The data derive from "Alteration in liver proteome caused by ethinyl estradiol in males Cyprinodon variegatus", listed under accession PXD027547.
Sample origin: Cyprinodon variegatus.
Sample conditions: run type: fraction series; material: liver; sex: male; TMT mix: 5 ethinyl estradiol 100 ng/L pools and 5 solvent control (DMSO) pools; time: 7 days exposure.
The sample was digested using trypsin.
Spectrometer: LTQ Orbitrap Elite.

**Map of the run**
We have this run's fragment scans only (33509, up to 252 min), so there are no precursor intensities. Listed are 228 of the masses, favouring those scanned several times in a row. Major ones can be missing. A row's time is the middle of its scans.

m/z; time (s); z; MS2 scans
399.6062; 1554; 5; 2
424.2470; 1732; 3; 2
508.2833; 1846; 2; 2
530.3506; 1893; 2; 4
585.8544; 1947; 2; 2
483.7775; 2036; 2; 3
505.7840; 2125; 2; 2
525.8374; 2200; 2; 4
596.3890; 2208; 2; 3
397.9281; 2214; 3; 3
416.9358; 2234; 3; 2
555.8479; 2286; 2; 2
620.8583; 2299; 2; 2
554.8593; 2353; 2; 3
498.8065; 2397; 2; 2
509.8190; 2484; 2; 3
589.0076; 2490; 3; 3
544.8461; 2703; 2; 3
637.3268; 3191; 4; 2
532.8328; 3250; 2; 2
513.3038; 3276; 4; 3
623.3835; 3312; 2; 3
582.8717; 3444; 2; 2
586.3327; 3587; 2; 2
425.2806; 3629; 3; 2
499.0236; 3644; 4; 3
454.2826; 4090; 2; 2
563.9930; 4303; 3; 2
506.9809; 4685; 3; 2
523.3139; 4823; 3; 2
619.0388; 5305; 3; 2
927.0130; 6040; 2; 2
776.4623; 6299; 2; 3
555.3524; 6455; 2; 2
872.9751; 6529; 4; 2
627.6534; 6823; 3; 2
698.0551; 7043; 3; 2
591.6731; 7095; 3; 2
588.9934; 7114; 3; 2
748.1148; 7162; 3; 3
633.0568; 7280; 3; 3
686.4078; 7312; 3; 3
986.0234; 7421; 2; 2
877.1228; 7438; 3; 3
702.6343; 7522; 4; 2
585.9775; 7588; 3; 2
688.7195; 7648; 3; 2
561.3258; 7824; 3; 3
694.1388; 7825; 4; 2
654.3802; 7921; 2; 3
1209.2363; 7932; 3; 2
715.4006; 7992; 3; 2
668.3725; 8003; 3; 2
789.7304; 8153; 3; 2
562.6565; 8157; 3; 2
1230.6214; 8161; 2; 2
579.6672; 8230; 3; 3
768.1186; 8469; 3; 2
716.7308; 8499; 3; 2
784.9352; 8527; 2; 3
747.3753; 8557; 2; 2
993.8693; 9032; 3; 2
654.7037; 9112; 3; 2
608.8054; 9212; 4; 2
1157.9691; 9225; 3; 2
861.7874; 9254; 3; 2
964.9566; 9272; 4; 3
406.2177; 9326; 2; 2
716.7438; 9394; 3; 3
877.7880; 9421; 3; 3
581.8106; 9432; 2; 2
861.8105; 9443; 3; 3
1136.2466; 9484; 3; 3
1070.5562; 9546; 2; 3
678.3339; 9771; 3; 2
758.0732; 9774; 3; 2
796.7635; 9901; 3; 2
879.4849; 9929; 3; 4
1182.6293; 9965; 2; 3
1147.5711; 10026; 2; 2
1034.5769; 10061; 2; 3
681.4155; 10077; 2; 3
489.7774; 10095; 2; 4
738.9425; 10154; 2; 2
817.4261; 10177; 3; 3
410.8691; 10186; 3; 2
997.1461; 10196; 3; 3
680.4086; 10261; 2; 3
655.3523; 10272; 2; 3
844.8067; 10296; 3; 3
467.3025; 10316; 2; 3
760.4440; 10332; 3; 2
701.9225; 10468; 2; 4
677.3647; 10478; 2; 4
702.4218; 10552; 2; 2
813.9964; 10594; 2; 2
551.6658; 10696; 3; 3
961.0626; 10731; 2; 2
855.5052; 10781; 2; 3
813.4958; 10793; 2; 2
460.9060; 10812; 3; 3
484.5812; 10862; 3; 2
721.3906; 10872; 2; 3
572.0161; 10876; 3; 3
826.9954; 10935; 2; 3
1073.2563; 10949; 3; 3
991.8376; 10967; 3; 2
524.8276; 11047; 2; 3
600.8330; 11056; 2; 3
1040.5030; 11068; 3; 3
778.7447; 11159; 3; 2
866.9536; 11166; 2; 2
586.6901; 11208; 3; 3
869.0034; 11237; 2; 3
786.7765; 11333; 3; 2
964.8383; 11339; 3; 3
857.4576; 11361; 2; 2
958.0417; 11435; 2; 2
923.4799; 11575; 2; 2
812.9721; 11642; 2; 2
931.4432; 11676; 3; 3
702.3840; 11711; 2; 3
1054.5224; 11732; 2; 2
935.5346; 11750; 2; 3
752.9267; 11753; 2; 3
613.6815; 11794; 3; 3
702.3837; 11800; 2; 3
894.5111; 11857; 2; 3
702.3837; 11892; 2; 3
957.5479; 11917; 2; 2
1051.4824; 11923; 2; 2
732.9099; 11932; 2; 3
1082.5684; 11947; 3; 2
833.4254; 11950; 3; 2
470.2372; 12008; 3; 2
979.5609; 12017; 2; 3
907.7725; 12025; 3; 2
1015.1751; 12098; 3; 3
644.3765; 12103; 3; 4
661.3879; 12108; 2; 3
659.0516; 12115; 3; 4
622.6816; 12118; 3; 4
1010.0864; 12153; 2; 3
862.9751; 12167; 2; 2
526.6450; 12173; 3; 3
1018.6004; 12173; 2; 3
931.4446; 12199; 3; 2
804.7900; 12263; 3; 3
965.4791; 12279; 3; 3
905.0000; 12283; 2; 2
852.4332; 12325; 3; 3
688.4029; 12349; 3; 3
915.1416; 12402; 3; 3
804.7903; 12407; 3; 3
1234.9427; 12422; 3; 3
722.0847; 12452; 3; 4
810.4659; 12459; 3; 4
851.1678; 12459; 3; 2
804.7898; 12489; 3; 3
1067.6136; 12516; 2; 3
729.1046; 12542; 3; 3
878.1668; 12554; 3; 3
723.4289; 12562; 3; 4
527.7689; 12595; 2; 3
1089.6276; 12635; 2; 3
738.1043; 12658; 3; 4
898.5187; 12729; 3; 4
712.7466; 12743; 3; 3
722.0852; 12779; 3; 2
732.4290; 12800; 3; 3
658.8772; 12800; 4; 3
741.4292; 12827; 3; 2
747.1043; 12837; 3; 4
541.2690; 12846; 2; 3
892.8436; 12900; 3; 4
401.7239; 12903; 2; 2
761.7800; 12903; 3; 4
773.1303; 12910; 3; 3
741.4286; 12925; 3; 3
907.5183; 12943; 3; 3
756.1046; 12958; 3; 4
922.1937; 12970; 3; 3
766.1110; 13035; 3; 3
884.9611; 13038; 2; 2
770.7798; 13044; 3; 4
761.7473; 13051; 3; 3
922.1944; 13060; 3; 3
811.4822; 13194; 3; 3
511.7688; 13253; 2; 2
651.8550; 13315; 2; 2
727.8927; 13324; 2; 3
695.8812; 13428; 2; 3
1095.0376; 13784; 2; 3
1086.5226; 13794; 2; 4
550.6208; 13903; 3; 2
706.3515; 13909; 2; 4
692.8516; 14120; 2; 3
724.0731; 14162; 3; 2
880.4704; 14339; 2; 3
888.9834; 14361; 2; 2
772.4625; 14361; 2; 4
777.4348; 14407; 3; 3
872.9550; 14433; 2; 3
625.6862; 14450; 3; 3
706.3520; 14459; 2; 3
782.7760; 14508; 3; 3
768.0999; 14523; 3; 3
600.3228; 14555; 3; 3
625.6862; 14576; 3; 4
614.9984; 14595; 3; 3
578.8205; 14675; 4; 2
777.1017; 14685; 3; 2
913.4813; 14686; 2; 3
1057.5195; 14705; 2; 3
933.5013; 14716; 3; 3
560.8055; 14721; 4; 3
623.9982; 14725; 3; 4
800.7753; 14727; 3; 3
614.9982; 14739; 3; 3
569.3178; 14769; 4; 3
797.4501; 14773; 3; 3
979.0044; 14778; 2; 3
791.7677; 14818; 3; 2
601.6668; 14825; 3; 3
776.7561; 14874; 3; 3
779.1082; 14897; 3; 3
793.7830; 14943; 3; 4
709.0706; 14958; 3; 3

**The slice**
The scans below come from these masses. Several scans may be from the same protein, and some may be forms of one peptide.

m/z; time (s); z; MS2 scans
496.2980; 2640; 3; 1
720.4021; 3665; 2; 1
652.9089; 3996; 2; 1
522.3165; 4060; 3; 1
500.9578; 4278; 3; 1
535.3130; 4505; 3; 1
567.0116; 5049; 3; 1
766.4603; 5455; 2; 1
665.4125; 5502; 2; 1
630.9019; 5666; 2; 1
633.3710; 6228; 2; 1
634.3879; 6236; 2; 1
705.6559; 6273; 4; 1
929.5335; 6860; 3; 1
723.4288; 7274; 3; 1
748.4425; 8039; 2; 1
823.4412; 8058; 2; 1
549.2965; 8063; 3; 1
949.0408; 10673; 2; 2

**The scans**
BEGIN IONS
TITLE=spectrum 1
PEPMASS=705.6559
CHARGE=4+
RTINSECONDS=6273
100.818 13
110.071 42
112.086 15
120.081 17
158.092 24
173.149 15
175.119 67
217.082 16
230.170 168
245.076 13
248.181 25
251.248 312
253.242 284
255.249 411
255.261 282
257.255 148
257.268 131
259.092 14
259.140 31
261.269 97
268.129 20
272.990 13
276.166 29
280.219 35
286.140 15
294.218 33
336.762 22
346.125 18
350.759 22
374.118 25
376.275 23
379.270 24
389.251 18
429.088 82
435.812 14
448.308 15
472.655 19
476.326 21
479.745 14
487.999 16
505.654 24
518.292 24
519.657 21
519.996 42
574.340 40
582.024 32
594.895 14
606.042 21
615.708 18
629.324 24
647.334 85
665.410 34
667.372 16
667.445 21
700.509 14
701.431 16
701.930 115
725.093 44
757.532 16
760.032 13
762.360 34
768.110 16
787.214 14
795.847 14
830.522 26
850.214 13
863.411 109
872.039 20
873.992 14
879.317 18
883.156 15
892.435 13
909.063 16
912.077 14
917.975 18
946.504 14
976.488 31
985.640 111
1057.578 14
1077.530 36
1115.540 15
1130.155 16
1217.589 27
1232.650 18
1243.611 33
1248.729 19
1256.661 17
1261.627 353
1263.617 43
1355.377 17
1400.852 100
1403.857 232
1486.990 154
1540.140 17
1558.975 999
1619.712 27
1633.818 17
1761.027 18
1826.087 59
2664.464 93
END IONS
Fragment assignments: 112.086 is imm(R-NH3); 158.092 is y1-NH3; 175.119 is y1; 230.170 is intact tag; 259.140 is y2-NH3; 276.166 is y2; 286.140 is internal-GID; 294.218 is b1^2+; 346.125 is internal-TDE; 350.759 is b2^2+; 374.118 is internal-DEE; 379.270 is b3^2+; 389.251 is y3; 435.812 is b4^2+; 448.308 is b6^3+; 479.745 is y8-H2O^2+; 518.292 is y4; 574.340 is internal-DK(+229.16)T; 629.324 is y5-H2O; 647.334 is y5; 700.509 is b2; 725.093 is b14^3+; 757.532 is b3; 762.360 is y6; 768.110 is b15^3+; 863.411 is y7; 872.039 is b10^2+; 917.975 is y14^2+; 976.488 is y8; 985.640 is b5; 1077.530 is y9; 1243.611 is y11-H2O; 1261.627 is y11; 1558.975 is b8; 1826.087 is b11-H2O
Interpretation: (+229.16)-K(+229.16)LGIDK(+229.16)TDPSTLTDEEITR, very high

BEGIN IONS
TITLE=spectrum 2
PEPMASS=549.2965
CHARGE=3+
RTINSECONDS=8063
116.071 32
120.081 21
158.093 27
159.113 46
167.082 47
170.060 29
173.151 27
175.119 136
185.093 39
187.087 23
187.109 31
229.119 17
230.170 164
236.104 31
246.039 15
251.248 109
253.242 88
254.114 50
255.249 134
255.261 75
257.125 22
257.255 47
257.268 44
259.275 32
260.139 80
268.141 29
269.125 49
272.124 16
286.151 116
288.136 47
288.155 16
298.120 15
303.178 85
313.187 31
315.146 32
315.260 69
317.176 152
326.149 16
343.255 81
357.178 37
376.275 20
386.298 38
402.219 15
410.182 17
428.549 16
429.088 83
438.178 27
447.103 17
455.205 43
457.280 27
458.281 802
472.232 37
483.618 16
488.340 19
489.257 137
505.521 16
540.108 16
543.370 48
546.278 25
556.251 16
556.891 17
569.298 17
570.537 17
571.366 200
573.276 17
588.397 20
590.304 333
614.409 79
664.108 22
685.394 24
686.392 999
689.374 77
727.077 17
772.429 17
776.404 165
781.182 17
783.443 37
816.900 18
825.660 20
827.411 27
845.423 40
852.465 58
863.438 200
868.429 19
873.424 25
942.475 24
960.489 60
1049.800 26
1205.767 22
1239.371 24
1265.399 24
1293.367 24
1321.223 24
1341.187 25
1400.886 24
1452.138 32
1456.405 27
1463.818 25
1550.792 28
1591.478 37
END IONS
Fragment assignments: 158.093 is y1-NH3; 159.113 is internal-SV-CO; 167.082 is internal-PS-H2O; 175.119 is y1; 185.093 is internal-PS; 187.109 is internal-SV; 229.119 is internal-DI; 230.170 is intact tag; 254.114 is internal-PSS-H2O; 260.139 is internal-TW-CO; 272.124 is internal-PSS; 286.151 is y2-NH3; 288.136 is internal-TW; 288.155 is internal-SVT; 303.178 is y2; 315.146 is internal-WQ; 315.260 is a1; 343.255 is b1; 458.281 is b2; 472.232 is y3-NH3; 489.257 is y3; 543.370 is a3; 571.366 is b3; 573.276 is y4-NH3; 590.304 is y4; 686.392 is b4; 689.374 is y5; 776.404 is y6; 783.443 is b5; 845.423 is y7-H2O; 852.465 is b6-H2O; 863.438 is y7; 942.475 is y8-H2O; 960.489 is y8
Interpretation: (+229.16)-LDIDPSSVTWQR, very high

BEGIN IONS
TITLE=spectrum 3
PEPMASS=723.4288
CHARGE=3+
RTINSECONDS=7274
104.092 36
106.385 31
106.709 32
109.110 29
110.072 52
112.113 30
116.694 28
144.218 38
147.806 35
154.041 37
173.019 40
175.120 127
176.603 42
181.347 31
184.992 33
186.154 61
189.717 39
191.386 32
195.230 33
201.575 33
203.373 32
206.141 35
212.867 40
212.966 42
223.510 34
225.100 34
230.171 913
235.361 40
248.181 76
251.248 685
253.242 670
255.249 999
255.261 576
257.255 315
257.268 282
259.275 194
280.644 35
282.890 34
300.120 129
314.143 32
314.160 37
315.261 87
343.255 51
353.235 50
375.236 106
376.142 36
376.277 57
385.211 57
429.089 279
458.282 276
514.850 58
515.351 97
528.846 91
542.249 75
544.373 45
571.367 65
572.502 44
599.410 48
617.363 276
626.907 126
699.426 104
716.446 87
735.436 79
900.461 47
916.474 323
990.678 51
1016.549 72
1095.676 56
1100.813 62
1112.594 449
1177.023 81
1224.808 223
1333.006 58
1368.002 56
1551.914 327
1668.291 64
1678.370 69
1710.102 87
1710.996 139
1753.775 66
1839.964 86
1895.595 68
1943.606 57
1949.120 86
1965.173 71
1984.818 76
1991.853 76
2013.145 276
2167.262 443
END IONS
Fragment assignments: 175.120 is y1; 230.171 is intact tag; 300.120 is internal-PSD; 315.261 is a1; 343.255 is b1; 375.236 is y3; 458.282 is b2; 528.846 is b5^2+; 542.249 is internal-PSDIE; 571.367 is b3; 599.410 is internal-LQK(+229.16); 617.363 is y5; 626.907 is b7^2+; 699.426 is b4; 735.436 is y11^2+; 916.474 is y8; 1112.594 is y10; 1551.914 is b10; 1710.996 is y13
Interpretation: (+229.16)-LN(+0.98)LQK(+229.16)PVPSDIEISR, very high

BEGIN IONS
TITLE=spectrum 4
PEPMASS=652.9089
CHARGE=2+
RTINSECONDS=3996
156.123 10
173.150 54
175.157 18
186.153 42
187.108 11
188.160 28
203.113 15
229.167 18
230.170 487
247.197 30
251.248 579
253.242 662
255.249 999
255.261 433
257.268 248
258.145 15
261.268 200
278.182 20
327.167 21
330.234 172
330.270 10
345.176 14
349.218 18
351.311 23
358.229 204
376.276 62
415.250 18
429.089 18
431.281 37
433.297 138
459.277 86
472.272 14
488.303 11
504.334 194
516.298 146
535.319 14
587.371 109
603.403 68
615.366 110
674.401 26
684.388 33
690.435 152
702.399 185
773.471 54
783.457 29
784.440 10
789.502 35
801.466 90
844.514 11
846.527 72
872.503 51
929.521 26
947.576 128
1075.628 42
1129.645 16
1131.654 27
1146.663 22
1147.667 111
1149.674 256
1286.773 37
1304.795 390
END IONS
Fragment assignments: 230.170 is intact tag; 258.145 is internal-TGV; 330.234 is a1; 345.176 is internal-TGVS; 358.229 is b1; 376.276 is y1; 415.250 is y7-NH3^2+; 431.281 is a2; 433.297 is y2; 459.277 is b2; 488.303 is a3; 504.334 is y3; 516.298 is b3; 587.371 is a4; 603.403 is y4; 615.366 is b4; 674.401 is a5; 684.388 is b5-H2O; 690.435 is y5; 702.399 is b5; 773.471 is a6; 783.457 is b6-H2O; 784.440 is b6-NH3; 789.502 is y6; 801.466 is b6; 844.514 is a7; 846.527 is y7; 872.503 is b7; 929.521 is b8; 947.576 is y8; 1304.795 is precursor
Interpretation: (+229.16)-QTGVSVAGK(+229.16), high

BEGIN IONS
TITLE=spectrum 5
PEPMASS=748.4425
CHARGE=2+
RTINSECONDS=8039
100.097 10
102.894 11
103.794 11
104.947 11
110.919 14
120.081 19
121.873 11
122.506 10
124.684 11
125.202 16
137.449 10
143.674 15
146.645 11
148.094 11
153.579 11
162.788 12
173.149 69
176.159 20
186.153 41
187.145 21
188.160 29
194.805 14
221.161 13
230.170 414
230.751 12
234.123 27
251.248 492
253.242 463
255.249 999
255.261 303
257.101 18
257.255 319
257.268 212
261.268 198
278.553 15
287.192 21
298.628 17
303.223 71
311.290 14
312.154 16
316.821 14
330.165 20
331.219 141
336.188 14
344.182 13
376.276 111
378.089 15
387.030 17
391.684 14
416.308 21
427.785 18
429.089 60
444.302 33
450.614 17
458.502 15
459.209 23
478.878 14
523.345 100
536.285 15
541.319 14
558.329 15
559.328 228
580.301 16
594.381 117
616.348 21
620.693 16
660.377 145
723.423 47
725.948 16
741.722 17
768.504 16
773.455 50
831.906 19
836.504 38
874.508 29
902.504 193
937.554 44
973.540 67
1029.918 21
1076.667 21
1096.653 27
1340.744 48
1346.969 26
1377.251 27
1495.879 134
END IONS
Fragment assignments: 120.081 is imm(F); 230.170 is intact tag; 303.223 is a1; 312.154 is internal-LDT-H2O; 330.165 is internal-LDT; 331.219 is b1; 344.182 is internal-TLE; 376.276 is y1; 416.308 is a2; 444.302 is b2; 459.209 is internal-DTLE; 523.345 is y2; 541.319 is b3-H2O; 559.328 is b3; 594.381 is y3; 660.377 is b4; 723.423 is y4; 773.455 is b5; 836.504 is y5; 874.508 is a6; 902.504 is b6; 937.554 is y6; 973.540 is b7; 1495.879 is precursor
Interpretation: (+229.16)-TLDTLEAFK(+229.16), very high

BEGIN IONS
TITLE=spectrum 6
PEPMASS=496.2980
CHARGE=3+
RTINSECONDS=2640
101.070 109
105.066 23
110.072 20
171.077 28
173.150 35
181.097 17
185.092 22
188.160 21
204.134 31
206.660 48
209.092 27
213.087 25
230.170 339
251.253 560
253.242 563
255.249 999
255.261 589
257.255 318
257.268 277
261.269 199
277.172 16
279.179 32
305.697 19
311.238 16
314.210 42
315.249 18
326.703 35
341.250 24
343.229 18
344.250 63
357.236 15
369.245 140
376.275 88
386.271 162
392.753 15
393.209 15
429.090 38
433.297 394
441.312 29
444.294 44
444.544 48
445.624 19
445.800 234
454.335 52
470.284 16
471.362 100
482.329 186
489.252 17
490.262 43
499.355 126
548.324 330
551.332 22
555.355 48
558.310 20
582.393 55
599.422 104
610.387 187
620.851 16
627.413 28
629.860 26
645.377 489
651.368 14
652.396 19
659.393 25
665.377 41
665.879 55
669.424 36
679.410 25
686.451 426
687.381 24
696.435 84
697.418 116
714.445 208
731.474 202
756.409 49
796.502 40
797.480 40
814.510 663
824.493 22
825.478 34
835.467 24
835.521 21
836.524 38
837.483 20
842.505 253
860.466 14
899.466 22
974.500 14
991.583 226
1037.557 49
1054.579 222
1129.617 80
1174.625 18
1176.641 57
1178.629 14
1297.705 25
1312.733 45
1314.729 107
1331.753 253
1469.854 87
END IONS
Fragment assignments: 101.070 is imm(Q); 230.170 is intact tag; 305.697 is b3-NH3^2+; 314.210 is b3^2+; 376.275 is y1; 386.271 is b1; 433.297 is y2; 470.284 is b6^2+; 471.362 is a2; 482.329 is b2-NH3; 499.355 is b2; 548.324 is y3; 599.422 is a3; 610.387 is b3-NH3; 627.413 is b3; 645.377 is y4; 686.451 is a4; 696.435 is b4-H2O; 697.418 is b4-NH3; 714.445 is b4; 756.409 is y5-NH3; 814.510 is a5; 824.493 is b5-H2O; 825.478 is b5-NH3; 842.505 is b5; 860.466 is y6; 1037.557 is b7-NH3; 1054.579 is b7
Interpretation: (+229.16)-RLQSQPDGK(+229.16), very high

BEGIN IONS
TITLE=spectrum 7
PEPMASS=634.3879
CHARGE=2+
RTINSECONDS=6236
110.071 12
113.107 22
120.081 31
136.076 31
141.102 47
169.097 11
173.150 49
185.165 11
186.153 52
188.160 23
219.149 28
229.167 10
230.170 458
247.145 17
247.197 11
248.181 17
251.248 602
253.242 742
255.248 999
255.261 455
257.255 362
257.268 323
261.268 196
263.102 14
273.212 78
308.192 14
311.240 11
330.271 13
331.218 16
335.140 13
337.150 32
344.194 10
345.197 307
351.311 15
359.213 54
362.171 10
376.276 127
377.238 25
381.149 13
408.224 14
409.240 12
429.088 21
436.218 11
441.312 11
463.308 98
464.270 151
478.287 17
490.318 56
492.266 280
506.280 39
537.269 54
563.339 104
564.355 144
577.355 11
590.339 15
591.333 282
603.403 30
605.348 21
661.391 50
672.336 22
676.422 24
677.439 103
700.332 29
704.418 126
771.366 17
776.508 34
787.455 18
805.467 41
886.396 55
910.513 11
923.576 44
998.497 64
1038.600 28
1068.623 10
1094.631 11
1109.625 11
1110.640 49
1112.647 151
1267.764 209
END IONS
Fragment assignments: 120.081 is imm(F); 230.170 is intact tag; 345.197 is b1; 376.276 is y1; 463.308 is y2; 563.339 is a3; 564.355 is y3; 591.333 is b3; 676.422 is a4; 677.439 is y4; 704.418 is b4; 787.455 is b5-H2O; 805.467 is b5; 923.576 is y6; 1267.764 is precursor
Interpretation: (+229.16)-DVFITSK(+229.16), low; else (+229.16)-DFVITSK(+229.16), low

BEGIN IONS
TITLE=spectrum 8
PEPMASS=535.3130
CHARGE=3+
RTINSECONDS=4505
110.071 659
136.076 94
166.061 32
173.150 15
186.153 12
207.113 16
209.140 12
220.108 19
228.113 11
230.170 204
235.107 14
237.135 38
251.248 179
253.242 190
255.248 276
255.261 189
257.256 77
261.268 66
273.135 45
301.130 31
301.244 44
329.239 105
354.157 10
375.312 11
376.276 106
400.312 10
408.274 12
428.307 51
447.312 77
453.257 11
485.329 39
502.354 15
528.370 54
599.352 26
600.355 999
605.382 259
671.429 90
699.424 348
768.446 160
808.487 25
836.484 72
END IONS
Fragment assignments: 110.071 is imm(H); 136.076 is imm(Y); 207.113 is internal-YA-CO; 209.140 is internal-VH-CO; 230.170 is intact tag; 235.107 is internal-YA; 237.135 is internal-VH; 273.135 is internal-HY-CO; 301.130 is internal-HY; 301.244 is a1; 329.239 is b1; 376.276 is y1; 400.312 is a2; 428.307 is b2; 447.312 is y2; 453.257 is y6^2+; 485.329 is b3; 600.355 is b4; 605.382 is y4; 671.429 is a5; 699.424 is b5; 768.446 is y5; 808.487 is a6; 836.484 is b6
Interpretation: (+229.16)-VVGDVHYASAK(+229.16), very high

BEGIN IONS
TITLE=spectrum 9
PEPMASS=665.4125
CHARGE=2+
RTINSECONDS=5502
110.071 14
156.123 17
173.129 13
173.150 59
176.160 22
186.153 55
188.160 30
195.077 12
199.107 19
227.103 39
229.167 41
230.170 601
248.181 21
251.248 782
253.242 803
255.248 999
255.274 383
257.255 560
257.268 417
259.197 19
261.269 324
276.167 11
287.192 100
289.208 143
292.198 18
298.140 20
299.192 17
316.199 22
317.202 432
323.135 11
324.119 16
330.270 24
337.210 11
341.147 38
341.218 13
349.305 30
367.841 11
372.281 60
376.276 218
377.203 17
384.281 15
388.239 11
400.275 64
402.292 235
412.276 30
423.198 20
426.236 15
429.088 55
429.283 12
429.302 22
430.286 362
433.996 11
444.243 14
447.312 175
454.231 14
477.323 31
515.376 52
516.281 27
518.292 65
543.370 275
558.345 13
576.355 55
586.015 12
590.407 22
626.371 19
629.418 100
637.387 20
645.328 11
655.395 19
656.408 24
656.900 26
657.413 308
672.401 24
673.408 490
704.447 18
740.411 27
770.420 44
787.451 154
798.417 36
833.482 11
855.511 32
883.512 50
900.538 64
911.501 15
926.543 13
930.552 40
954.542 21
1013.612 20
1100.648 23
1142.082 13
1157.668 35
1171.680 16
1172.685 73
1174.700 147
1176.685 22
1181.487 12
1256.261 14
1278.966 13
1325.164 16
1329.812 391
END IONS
Fragment assignments: 230.170 is intact tag; 289.208 is a1; 298.140 is internal-PEA; 317.202 is b1; 323.135 is internal-NPE-H2O; 337.210 is y4^2+; 341.147 is internal-NPE; 341.218 is internal-ILN; 376.276 is y1; 402.292 is a2; 412.276 is b2-H2O; 429.302 is y2-H2O; 430.286 is b2; 447.312 is y2; 454.231 is internal-LNPE; 515.376 is a3; 543.370 is b3; 558.345 is y3-H2O; 576.355 is y3; 629.418 is a4; 655.395 is y4-H2O; 656.408 is precursor-H2O^2+; 656.900 is precursor-NH3^2+; 657.413 is b4; 673.408 is y4; 770.420 is y5-NH3; 787.451 is y5; 855.511 is a6; 883.512 is b6; 900.538 is y6; 954.542 is b7; 1013.612 is y7; 1329.812 is precursor
Interpretation: (+229.16)-SILNPEAK(+229.16), very high

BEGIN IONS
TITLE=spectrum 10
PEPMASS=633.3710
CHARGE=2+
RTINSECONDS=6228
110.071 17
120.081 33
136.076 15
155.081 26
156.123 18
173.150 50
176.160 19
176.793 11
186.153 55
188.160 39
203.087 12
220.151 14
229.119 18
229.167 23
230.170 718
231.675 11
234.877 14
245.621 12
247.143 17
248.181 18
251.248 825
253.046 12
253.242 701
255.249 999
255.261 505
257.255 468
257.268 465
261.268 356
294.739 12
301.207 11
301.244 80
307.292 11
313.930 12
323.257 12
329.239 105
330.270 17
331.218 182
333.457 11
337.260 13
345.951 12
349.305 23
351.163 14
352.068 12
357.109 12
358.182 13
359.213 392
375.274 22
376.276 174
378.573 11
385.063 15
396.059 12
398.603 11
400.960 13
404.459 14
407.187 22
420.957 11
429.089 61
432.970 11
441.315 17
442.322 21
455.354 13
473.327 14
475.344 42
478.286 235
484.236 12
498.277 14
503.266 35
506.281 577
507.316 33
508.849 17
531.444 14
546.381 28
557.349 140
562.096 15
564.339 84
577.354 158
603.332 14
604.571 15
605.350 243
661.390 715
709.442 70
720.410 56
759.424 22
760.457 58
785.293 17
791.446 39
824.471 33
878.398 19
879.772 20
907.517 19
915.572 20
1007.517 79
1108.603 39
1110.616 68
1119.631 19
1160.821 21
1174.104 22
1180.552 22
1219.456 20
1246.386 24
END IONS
Fragment assignments: 120.081 is imm(F); 230.170 is intact tag; 331.218 is a1; 359.213 is b1; 376.276 is y1; 478.286 is a2; 506.281 is b2; 507.316 is y2; 564.339 is y3; 577.354 is a3; 605.350 is b3; 661.390 is y4; 759.424 is b5; 760.457 is y5
Interpretation: (+229.16)-EFVPGMK(+229.16), very high

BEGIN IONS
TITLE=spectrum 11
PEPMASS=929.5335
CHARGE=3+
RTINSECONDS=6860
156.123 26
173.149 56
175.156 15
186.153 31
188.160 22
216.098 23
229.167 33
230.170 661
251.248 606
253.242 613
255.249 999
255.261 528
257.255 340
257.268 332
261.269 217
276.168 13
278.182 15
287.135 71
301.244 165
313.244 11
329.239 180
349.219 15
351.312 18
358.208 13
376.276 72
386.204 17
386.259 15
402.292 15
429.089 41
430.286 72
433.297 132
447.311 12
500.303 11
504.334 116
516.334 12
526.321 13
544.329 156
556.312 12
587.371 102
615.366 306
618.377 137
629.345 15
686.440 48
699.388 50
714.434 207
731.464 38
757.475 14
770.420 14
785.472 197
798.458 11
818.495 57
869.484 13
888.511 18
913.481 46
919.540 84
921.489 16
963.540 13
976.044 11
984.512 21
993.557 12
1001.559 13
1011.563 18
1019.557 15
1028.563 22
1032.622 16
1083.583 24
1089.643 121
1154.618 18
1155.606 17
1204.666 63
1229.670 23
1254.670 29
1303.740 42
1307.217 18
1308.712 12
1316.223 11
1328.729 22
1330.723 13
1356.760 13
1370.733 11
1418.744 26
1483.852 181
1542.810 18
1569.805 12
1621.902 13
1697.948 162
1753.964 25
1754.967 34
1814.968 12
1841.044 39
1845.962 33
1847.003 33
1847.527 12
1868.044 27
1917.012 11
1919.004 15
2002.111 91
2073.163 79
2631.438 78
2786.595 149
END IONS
Fragment assignments: 230.170 is intact tag; 287.135 is internal-TNA; 301.244 is a1; 329.239 is b1; 376.276 is y1; 386.204 is internal-TNAV; 402.292 is a2; 430.286 is b2; 433.297 is y2; 504.334 is y3; 516.334 is a3; 526.321 is b3-H2O; 544.329 is b3; 587.371 is a4; 615.366 is b4; 618.377 is y4; 686.440 is a5; 699.388 is internal-PEK(+229.16)D; 714.434 is b5; 731.464 is y5; 757.475 is a6; 785.472 is b6; 798.458 is internal-PEK(+229.16)DV; 818.495 is y6; 888.511 is y13^2+; 913.481 is internal-PEK(+229.16)DVD; 919.540 is y7; 976.044 is b15-H2O^2+; 993.557 is b8-H2O; 1001.559 is y15^2+; 1011.563 is b8; 1019.557 is b16-H2O^2+; 1028.563 is b16^2+; 1032.622 is y8; 1089.643 is y9; 1204.666 is y10; 1229.670 is y20^2+; 1303.740 is y11; 1483.852 is b10; 1697.948 is b12; 1754.967 is b13; 1868.044 is b14; 2002.111 is y15; 2073.163 is y16; 2786.595 is precursor
Interpretation: (+229.16)-VTNAVAPEK(+229.16)DVDGLTSINAGK(+229.16), very high

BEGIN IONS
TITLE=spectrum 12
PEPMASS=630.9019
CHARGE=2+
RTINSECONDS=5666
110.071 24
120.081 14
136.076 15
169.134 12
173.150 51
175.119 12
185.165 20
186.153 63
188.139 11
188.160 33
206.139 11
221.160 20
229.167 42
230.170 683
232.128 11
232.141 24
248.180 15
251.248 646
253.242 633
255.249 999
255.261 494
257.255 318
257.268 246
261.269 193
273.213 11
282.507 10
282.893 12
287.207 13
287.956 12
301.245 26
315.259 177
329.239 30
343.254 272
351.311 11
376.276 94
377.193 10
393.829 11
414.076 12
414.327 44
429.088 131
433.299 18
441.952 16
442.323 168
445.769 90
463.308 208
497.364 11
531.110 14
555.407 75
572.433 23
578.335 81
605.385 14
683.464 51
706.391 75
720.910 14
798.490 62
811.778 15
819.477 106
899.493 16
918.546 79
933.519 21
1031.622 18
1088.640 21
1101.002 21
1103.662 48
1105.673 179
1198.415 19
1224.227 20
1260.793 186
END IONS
Fragment assignments: 230.170 is intact tag; 315.259 is a1; 343.254 is b1; 376.276 is y1; 414.327 is a2; 442.323 is b2; 463.308 is y2; 555.407 is b3; 578.335 is y3; 683.464 is b4; 706.391 is y4; 798.490 is b5; 819.477 is y5; 918.546 is y6; 1260.793 is precursor
Interpretation: (+229.16)-LVLQDSK(+229.16), very high

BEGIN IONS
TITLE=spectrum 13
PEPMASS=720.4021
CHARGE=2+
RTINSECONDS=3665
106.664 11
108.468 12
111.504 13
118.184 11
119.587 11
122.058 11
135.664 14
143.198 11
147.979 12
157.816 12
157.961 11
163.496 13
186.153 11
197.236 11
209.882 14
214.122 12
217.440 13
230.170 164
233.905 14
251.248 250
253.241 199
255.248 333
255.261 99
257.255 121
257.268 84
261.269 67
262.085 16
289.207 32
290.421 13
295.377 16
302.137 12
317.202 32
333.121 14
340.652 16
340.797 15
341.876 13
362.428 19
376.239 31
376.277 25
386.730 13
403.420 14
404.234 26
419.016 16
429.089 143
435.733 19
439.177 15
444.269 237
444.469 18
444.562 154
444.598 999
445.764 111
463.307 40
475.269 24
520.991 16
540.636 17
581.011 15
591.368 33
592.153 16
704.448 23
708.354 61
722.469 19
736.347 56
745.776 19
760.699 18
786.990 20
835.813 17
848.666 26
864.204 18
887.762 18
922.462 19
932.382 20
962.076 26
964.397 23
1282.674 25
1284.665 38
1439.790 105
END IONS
Fragment assignments: 230.170 is intact tag; 289.207 is a1; 317.202 is b1; 376.239 is a2; 376.277 is y1; 404.234 is b2; 463.307 is y2; 475.269 is b3; 591.368 is y3; 704.448 is y4; 708.354 is a5; 736.347 is b5; 1439.790 is precursor
Interpretation: (+229.16)-SSATC(+57.02)LQSK(+229.16), high

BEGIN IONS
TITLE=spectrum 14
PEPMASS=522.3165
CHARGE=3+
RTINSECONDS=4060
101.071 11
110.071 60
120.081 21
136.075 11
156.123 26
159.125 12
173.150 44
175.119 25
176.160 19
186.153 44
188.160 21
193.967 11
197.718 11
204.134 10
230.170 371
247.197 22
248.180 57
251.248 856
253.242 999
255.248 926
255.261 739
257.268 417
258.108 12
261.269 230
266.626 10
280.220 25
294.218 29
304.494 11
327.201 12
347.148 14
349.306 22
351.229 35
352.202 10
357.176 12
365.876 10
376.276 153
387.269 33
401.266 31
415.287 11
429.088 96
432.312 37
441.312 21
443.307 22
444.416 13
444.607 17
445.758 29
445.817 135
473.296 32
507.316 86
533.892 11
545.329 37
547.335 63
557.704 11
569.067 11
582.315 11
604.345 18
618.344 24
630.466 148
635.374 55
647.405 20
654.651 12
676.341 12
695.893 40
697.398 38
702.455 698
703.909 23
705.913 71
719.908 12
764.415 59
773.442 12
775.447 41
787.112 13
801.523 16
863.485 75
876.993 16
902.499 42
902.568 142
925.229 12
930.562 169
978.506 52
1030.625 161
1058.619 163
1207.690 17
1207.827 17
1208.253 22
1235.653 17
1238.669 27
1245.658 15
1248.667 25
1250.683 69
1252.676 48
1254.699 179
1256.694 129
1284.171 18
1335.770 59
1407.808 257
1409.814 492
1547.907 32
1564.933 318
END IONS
Fragment assignments: 101.071 is imm(Q); 230.170 is intact tag; 294.218 is b1^2+; 376.276 is y1; 401.266 is b3^2+; 507.316 is y2; 618.344 is y3-NH3; 635.374 is y3; 702.455 is b2; 764.415 is y4; 801.523 is b3; 863.485 is y5; 902.568 is a4; 930.562 is b4; 978.506 is y6; 1030.625 is a5; 1058.619 is b5; 1564.933 is precursor
Interpretation: (+229.16)-K(+229.16)DVEQMK(+229.16), very high

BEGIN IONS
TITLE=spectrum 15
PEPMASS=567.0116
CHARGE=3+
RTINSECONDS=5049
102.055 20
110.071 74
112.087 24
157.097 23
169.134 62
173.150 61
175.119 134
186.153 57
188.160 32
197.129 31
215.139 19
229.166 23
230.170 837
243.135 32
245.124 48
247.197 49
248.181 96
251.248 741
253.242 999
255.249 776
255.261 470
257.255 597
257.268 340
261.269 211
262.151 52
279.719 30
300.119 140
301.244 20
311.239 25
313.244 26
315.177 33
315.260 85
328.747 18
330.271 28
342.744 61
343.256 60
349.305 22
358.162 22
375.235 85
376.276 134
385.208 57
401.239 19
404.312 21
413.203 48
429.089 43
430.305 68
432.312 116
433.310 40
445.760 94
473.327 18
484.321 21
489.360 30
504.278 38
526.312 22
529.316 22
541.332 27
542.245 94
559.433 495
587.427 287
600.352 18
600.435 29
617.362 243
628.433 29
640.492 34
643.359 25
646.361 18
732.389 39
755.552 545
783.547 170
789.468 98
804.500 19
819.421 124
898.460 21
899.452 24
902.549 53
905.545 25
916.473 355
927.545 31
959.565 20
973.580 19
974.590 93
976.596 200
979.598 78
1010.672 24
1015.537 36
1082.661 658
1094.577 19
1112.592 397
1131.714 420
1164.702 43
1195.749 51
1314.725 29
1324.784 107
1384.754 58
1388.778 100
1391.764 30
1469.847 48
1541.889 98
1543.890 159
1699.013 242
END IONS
Relative to scan 3, the neutral mass is about 469.25 Da lighter. Shared peaks include that scan's y1, y3, y5, y8 and y10. Moved by the same mass: scan 3's b10 to 1082.661 (b6 here).
Fragment assignments: 102.055 is imm(E); 112.087 is imm(R-NH3); 175.119 is y1; 230.170 is intact tag; 245.124 is y2-NH3; 262.151 is y2; 300.119 is internal-PSD; 342.744 is b2^2+; 358.162 is internal-DIE; 375.235 is y3; 413.203 is internal-PSDI; 484.321 is b5^2+; 504.278 is y4; 542.245 is internal-PSDIE; 559.433 is a1; 587.427 is b1; 617.362 is y5; 732.389 is y6; 755.552 is a3; 783.547 is b3; 819.421 is y7; 898.460 is y8-H2O; 899.452 is y8-NH3; 916.473 is y8; 1015.537 is y9; 1082.661 is b6; 1094.577 is y10-H2O; 1112.592 is y10; 1195.749 is b7; 1324.784 is b8; 1699.013 is precursor
Interpretation: (+229.16)-K(+229.16)PVPSDIEISR, very high

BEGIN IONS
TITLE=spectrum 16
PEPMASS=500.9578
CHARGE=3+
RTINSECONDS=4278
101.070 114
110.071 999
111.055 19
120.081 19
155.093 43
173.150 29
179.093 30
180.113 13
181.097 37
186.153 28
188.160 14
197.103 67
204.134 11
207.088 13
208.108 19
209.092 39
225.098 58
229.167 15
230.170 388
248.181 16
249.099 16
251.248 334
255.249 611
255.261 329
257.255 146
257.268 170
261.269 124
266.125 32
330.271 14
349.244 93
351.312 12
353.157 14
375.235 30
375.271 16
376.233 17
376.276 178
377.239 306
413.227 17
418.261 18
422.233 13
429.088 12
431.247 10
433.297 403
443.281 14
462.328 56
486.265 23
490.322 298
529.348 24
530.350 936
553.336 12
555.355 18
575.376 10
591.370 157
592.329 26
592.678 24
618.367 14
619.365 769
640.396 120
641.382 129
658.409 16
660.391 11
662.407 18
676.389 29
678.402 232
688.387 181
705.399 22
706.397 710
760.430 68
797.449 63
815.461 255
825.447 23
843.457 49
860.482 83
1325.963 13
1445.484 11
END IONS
Fragment assignments: 101.070 is imm(Q); 110.071 is imm(H); 120.081 is imm(F); 197.103 is internal-SH-CO; 207.088 is internal-SH-H2O; 225.098 is internal-SH; 230.170 is intact tag; 266.125 is internal-HQ; 349.244 is a1; 353.157 is internal-SHQ; 376.276 is y1; 377.239 is b1; 413.227 is b5-H2O^2+; 422.233 is b5^2+; 433.297 is y2; 462.328 is a2; 486.265 is b6^2+; 490.322 is b2; 530.350 is y3; 591.370 is a3; 619.365 is b3; 640.396 is y4-H2O; 641.382 is y4-NH3; 658.409 is y4; 678.402 is a4; 688.387 is b4-H2O; 706.397 is b4; 815.461 is a5; 825.447 is b5-H2O; 843.457 is b5
Interpretation: (+229.16)-FLESHQPGK(+229.16), very high

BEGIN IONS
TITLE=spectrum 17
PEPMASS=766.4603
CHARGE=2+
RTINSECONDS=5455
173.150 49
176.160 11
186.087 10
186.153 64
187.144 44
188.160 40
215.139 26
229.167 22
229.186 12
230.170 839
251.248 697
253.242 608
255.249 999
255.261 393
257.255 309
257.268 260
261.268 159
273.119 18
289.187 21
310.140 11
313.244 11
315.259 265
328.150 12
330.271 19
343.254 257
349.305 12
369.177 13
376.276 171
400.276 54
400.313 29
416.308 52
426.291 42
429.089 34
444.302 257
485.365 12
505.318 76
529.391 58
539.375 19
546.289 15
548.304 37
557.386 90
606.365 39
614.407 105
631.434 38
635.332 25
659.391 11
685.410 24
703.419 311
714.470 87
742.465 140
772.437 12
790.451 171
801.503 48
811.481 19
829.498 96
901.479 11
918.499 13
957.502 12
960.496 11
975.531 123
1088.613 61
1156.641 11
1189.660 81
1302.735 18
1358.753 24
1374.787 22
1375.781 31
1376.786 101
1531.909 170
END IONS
Fragment assignments: 230.170 is intact tag; 273.119 is internal-GQS; 310.140 is internal-PTE-H2O; 315.259 is a1; 328.150 is internal-PTE; 343.254 is b1; 376.276 is y1; 416.308 is a2; 426.291 is b2-H2O; 444.302 is b2; 505.318 is y2; 529.391 is a3; 539.375 is b3-H2O; 557.386 is b3; 606.365 is y3; 614.407 is b4; 685.410 is y4-H2O; 703.419 is y4; 714.470 is a5; 742.465 is b5; 772.437 is y5-H2O; 790.451 is y5; 801.503 is a6; 811.481 is b6-H2O; 829.498 is b6; 901.479 is y6-NH3; 975.531 is y7; 1088.613 is y8; 1156.641 is b9; 1189.660 is y9; 1531.909 is precursor
Interpretation: (+229.16)-ITIGQSPTEK(+229.16), very high

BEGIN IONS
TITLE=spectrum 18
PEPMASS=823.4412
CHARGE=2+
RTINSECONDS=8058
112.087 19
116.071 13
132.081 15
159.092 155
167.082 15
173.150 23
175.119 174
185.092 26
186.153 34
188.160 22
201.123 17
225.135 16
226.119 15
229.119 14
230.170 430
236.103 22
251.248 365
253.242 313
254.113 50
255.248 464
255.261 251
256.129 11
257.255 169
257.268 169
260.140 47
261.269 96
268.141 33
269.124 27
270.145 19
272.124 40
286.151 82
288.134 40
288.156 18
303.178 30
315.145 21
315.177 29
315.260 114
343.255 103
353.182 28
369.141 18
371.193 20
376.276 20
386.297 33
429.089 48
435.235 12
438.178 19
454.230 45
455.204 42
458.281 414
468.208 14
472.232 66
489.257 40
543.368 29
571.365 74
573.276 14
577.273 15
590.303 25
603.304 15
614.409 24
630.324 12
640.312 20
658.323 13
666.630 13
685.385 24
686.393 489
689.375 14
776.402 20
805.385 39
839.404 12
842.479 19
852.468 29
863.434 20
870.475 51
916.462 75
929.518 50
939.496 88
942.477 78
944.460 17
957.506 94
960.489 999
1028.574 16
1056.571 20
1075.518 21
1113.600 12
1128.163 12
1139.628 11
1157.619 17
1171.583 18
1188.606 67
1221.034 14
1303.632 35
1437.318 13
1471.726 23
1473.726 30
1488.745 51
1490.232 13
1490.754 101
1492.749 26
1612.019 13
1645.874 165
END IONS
The same neutral mass as scan 2, in a different charge state and at about the same time. The peaks in common include that scan's y1, y2, y3, y4, y5, y6, y7 and y8.
Fragment assignments: 112.087 is imm(R-NH3); 159.092 is imm(W); 167.082 is internal-PS-H2O; 175.119 is y1; 185.092 is internal-PS; 201.123 is internal-VT; 229.119 is internal-DI; 230.170 is intact tag; 254.113 is internal-PSS-H2O; 260.140 is internal-TW-CO; 270.145 is internal-SVT-H2O; 272.124 is internal-PSS; 286.151 is y2-NH3; 288.134 is internal-TW; 288.156 is internal-SVT; 303.178 is y2; 315.145 is internal-WQ; 315.260 is a1; 343.255 is b1; 371.193 is internal-PSSV; 458.281 is b2; 472.232 is y3-NH3; 489.257 is y3; 543.368 is a3; 571.365 is b3; 573.276 is y4-NH3; 590.303 is y4; 658.323 is internal-PSSVTW; 686.393 is b4; 689.375 is y5; 776.402 is y6; 842.479 is a6; 852.468 is b6-H2O; 863.434 is y7; 870.475 is b6; 929.518 is a7; 939.496 is b7-H2O; 942.477 is y8-H2O; 957.506 is b7; 960.489 is y8; 1056.571 is b8; 1075.518 is y9; 1157.619 is b9; 1171.583 is y10-NH3; 1188.606 is y10; 1303.632 is y11; 1645.874 is precursor
Interpretation: (+229.16)-LDIDPSSVTWQR, very high

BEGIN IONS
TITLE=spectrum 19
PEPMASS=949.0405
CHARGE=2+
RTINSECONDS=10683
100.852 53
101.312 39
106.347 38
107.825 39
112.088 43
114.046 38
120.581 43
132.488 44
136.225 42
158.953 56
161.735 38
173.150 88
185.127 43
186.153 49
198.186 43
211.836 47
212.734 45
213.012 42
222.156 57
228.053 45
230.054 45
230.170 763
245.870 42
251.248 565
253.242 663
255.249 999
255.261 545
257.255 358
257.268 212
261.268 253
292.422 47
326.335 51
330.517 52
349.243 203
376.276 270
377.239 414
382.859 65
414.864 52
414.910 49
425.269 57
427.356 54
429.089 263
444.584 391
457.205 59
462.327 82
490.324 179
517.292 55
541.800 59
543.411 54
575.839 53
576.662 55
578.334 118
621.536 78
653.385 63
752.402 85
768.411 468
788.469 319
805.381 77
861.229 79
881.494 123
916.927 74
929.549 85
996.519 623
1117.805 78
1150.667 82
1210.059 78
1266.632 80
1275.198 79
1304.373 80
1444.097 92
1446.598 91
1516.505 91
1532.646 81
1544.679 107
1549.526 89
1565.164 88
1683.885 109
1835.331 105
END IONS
Fragment assignments: 230.170 is intact tag; 349.243 is a1; 376.276 is y1; 377.239 is b1; 462.327 is a2; 490.324 is b2; 578.334 is y3; 653.385 is b3; 752.402 is y11-NH3^2+; 768.411 is b4; 788.469 is y5; 881.494 is b5; 996.519 is b6
Interpretation: (+229.16)-FLYDLDLPISDK(+229.16), very high

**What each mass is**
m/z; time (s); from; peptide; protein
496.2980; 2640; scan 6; (+229.16)-RLQSQPDGK(+229.16); C-1-tetrahydrofolate synthase, cytoplasmic (A0A3Q2CY29)
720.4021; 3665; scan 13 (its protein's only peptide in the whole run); (+229.16)-SSATC(+57.02)LQSK(+229.16); Putative pyruvate dehydrogenase phosphatase isoenzyme 2 (A0A3Q2E3S3) (rests on one peptide)
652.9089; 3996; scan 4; (+229.16)-QTGVSVAGK(+229.16); C-1-tetrahydrofolate synthase, cytoplasmic (A0A3Q2CY29)
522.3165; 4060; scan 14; (+229.16)-K(+229.16)DVEQMK(+229.16); C-1-tetrahydrofolate synthase, cytoplasmic (A0A3Q2CY29)
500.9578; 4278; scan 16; (+229.16)-FLESHQPGK(+229.16); C-1-tetrahydrofolate synthase, cytoplasmic (A0A3Q2CY29)
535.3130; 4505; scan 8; (+229.16)-VVGDVHYASAK(+229.16); C-1-tetrahydrofolate synthase, cytoplasmic (A0A3Q2CY29)
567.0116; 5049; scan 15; (+229.16)-K(+229.16)PVPSDIEISR; C-1-tetrahydrofolate synthase, cytoplasmic (A0A3Q2CY29)
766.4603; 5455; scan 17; (+229.16)-ITIGQSPTEK(+229.16); C-1-tetrahydrofolate synthase, cytoplasmic (A0A3Q2CY29)
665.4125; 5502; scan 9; (+229.16)-SILNPEAK(+229.16); Poly(A) binding protein interacting protein 2B (A0A3Q2CMG5)
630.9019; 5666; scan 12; (+229.16)-LVLQDSK(+229.16); DNA damage-binding protein 1 (A0A3Q2G2R5)
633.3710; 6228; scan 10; (+229.16)-EFVPGMK(+229.16); Poly(A) binding protein interacting protein 2B (A0A3Q2CMG5)
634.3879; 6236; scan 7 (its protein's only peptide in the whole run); (+229.16)-DVFITSK(+229.16) (uncertain); alcohol dehydrogenase (NADP(+)) (A0A3Q2CG69), if the peptide is right (rests on one peptide)
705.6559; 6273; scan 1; (+229.16)-K(+229.16)LGIDK(+229.16)TDPSTLTDEEITR; C-1-tetrahydrofolate synthase, cytoplasmic (A0A3Q2CY29)
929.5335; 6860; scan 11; (+229.16)-VTNAVAPEK(+229.16)DVDGLTSINAGK(+229.16); C-1-tetrahydrofolate synthase, cytoplasmic (A0A3Q2CY29)
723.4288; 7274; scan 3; (+229.16)-LN(+0.98)LQK(+229.16)PVPSDIEISR; C-1-tetrahydrofolate synthase, cytoplasmic (A0A3Q2CY29)
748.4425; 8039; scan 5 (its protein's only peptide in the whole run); (+229.16)-TLDTLEAFK(+229.16); 2',3'-cyclic-nucleotide 3'-phosphodiesterase (A0A3Q2DYE9) (rests on one peptide)
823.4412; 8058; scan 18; (+229.16)-LDIDPSSVTWQR; C-1-tetrahydrofolate synthase, cytoplasmic (A0A3Q2CY29)
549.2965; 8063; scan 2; (+229.16)-LDIDPSSVTWQR; C-1-tetrahydrofolate synthase, cytoplasmic (A0A3Q2CY29)
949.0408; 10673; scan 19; (+229.16)-FLYDLDLPISDK(+229.16); C-1-tetrahydrofolate synthase, cytoplasmic (A0A3Q2CY29)

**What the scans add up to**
- Scans 1, 2, 3, 4, 6, 8, 11, 14, 15, 16, 17, 18 and 19: 12 peptides of C-1-tetrahydrofolate synthase, cytoplasmic (A0A3Q2CY29). These scans cover residues 21-27, 113-133, 157-165, 251-261, 293-301, 309-323, 361-369, 498-516, 520-531, 543-552 and 813-824 of its 934 residues.
- Scans 9 and 10: 2 peptides of Poly(A) binding protein interacting protein 2B (A0A3Q2CMG5). These scans cover residues 122-136 of its 137 residues.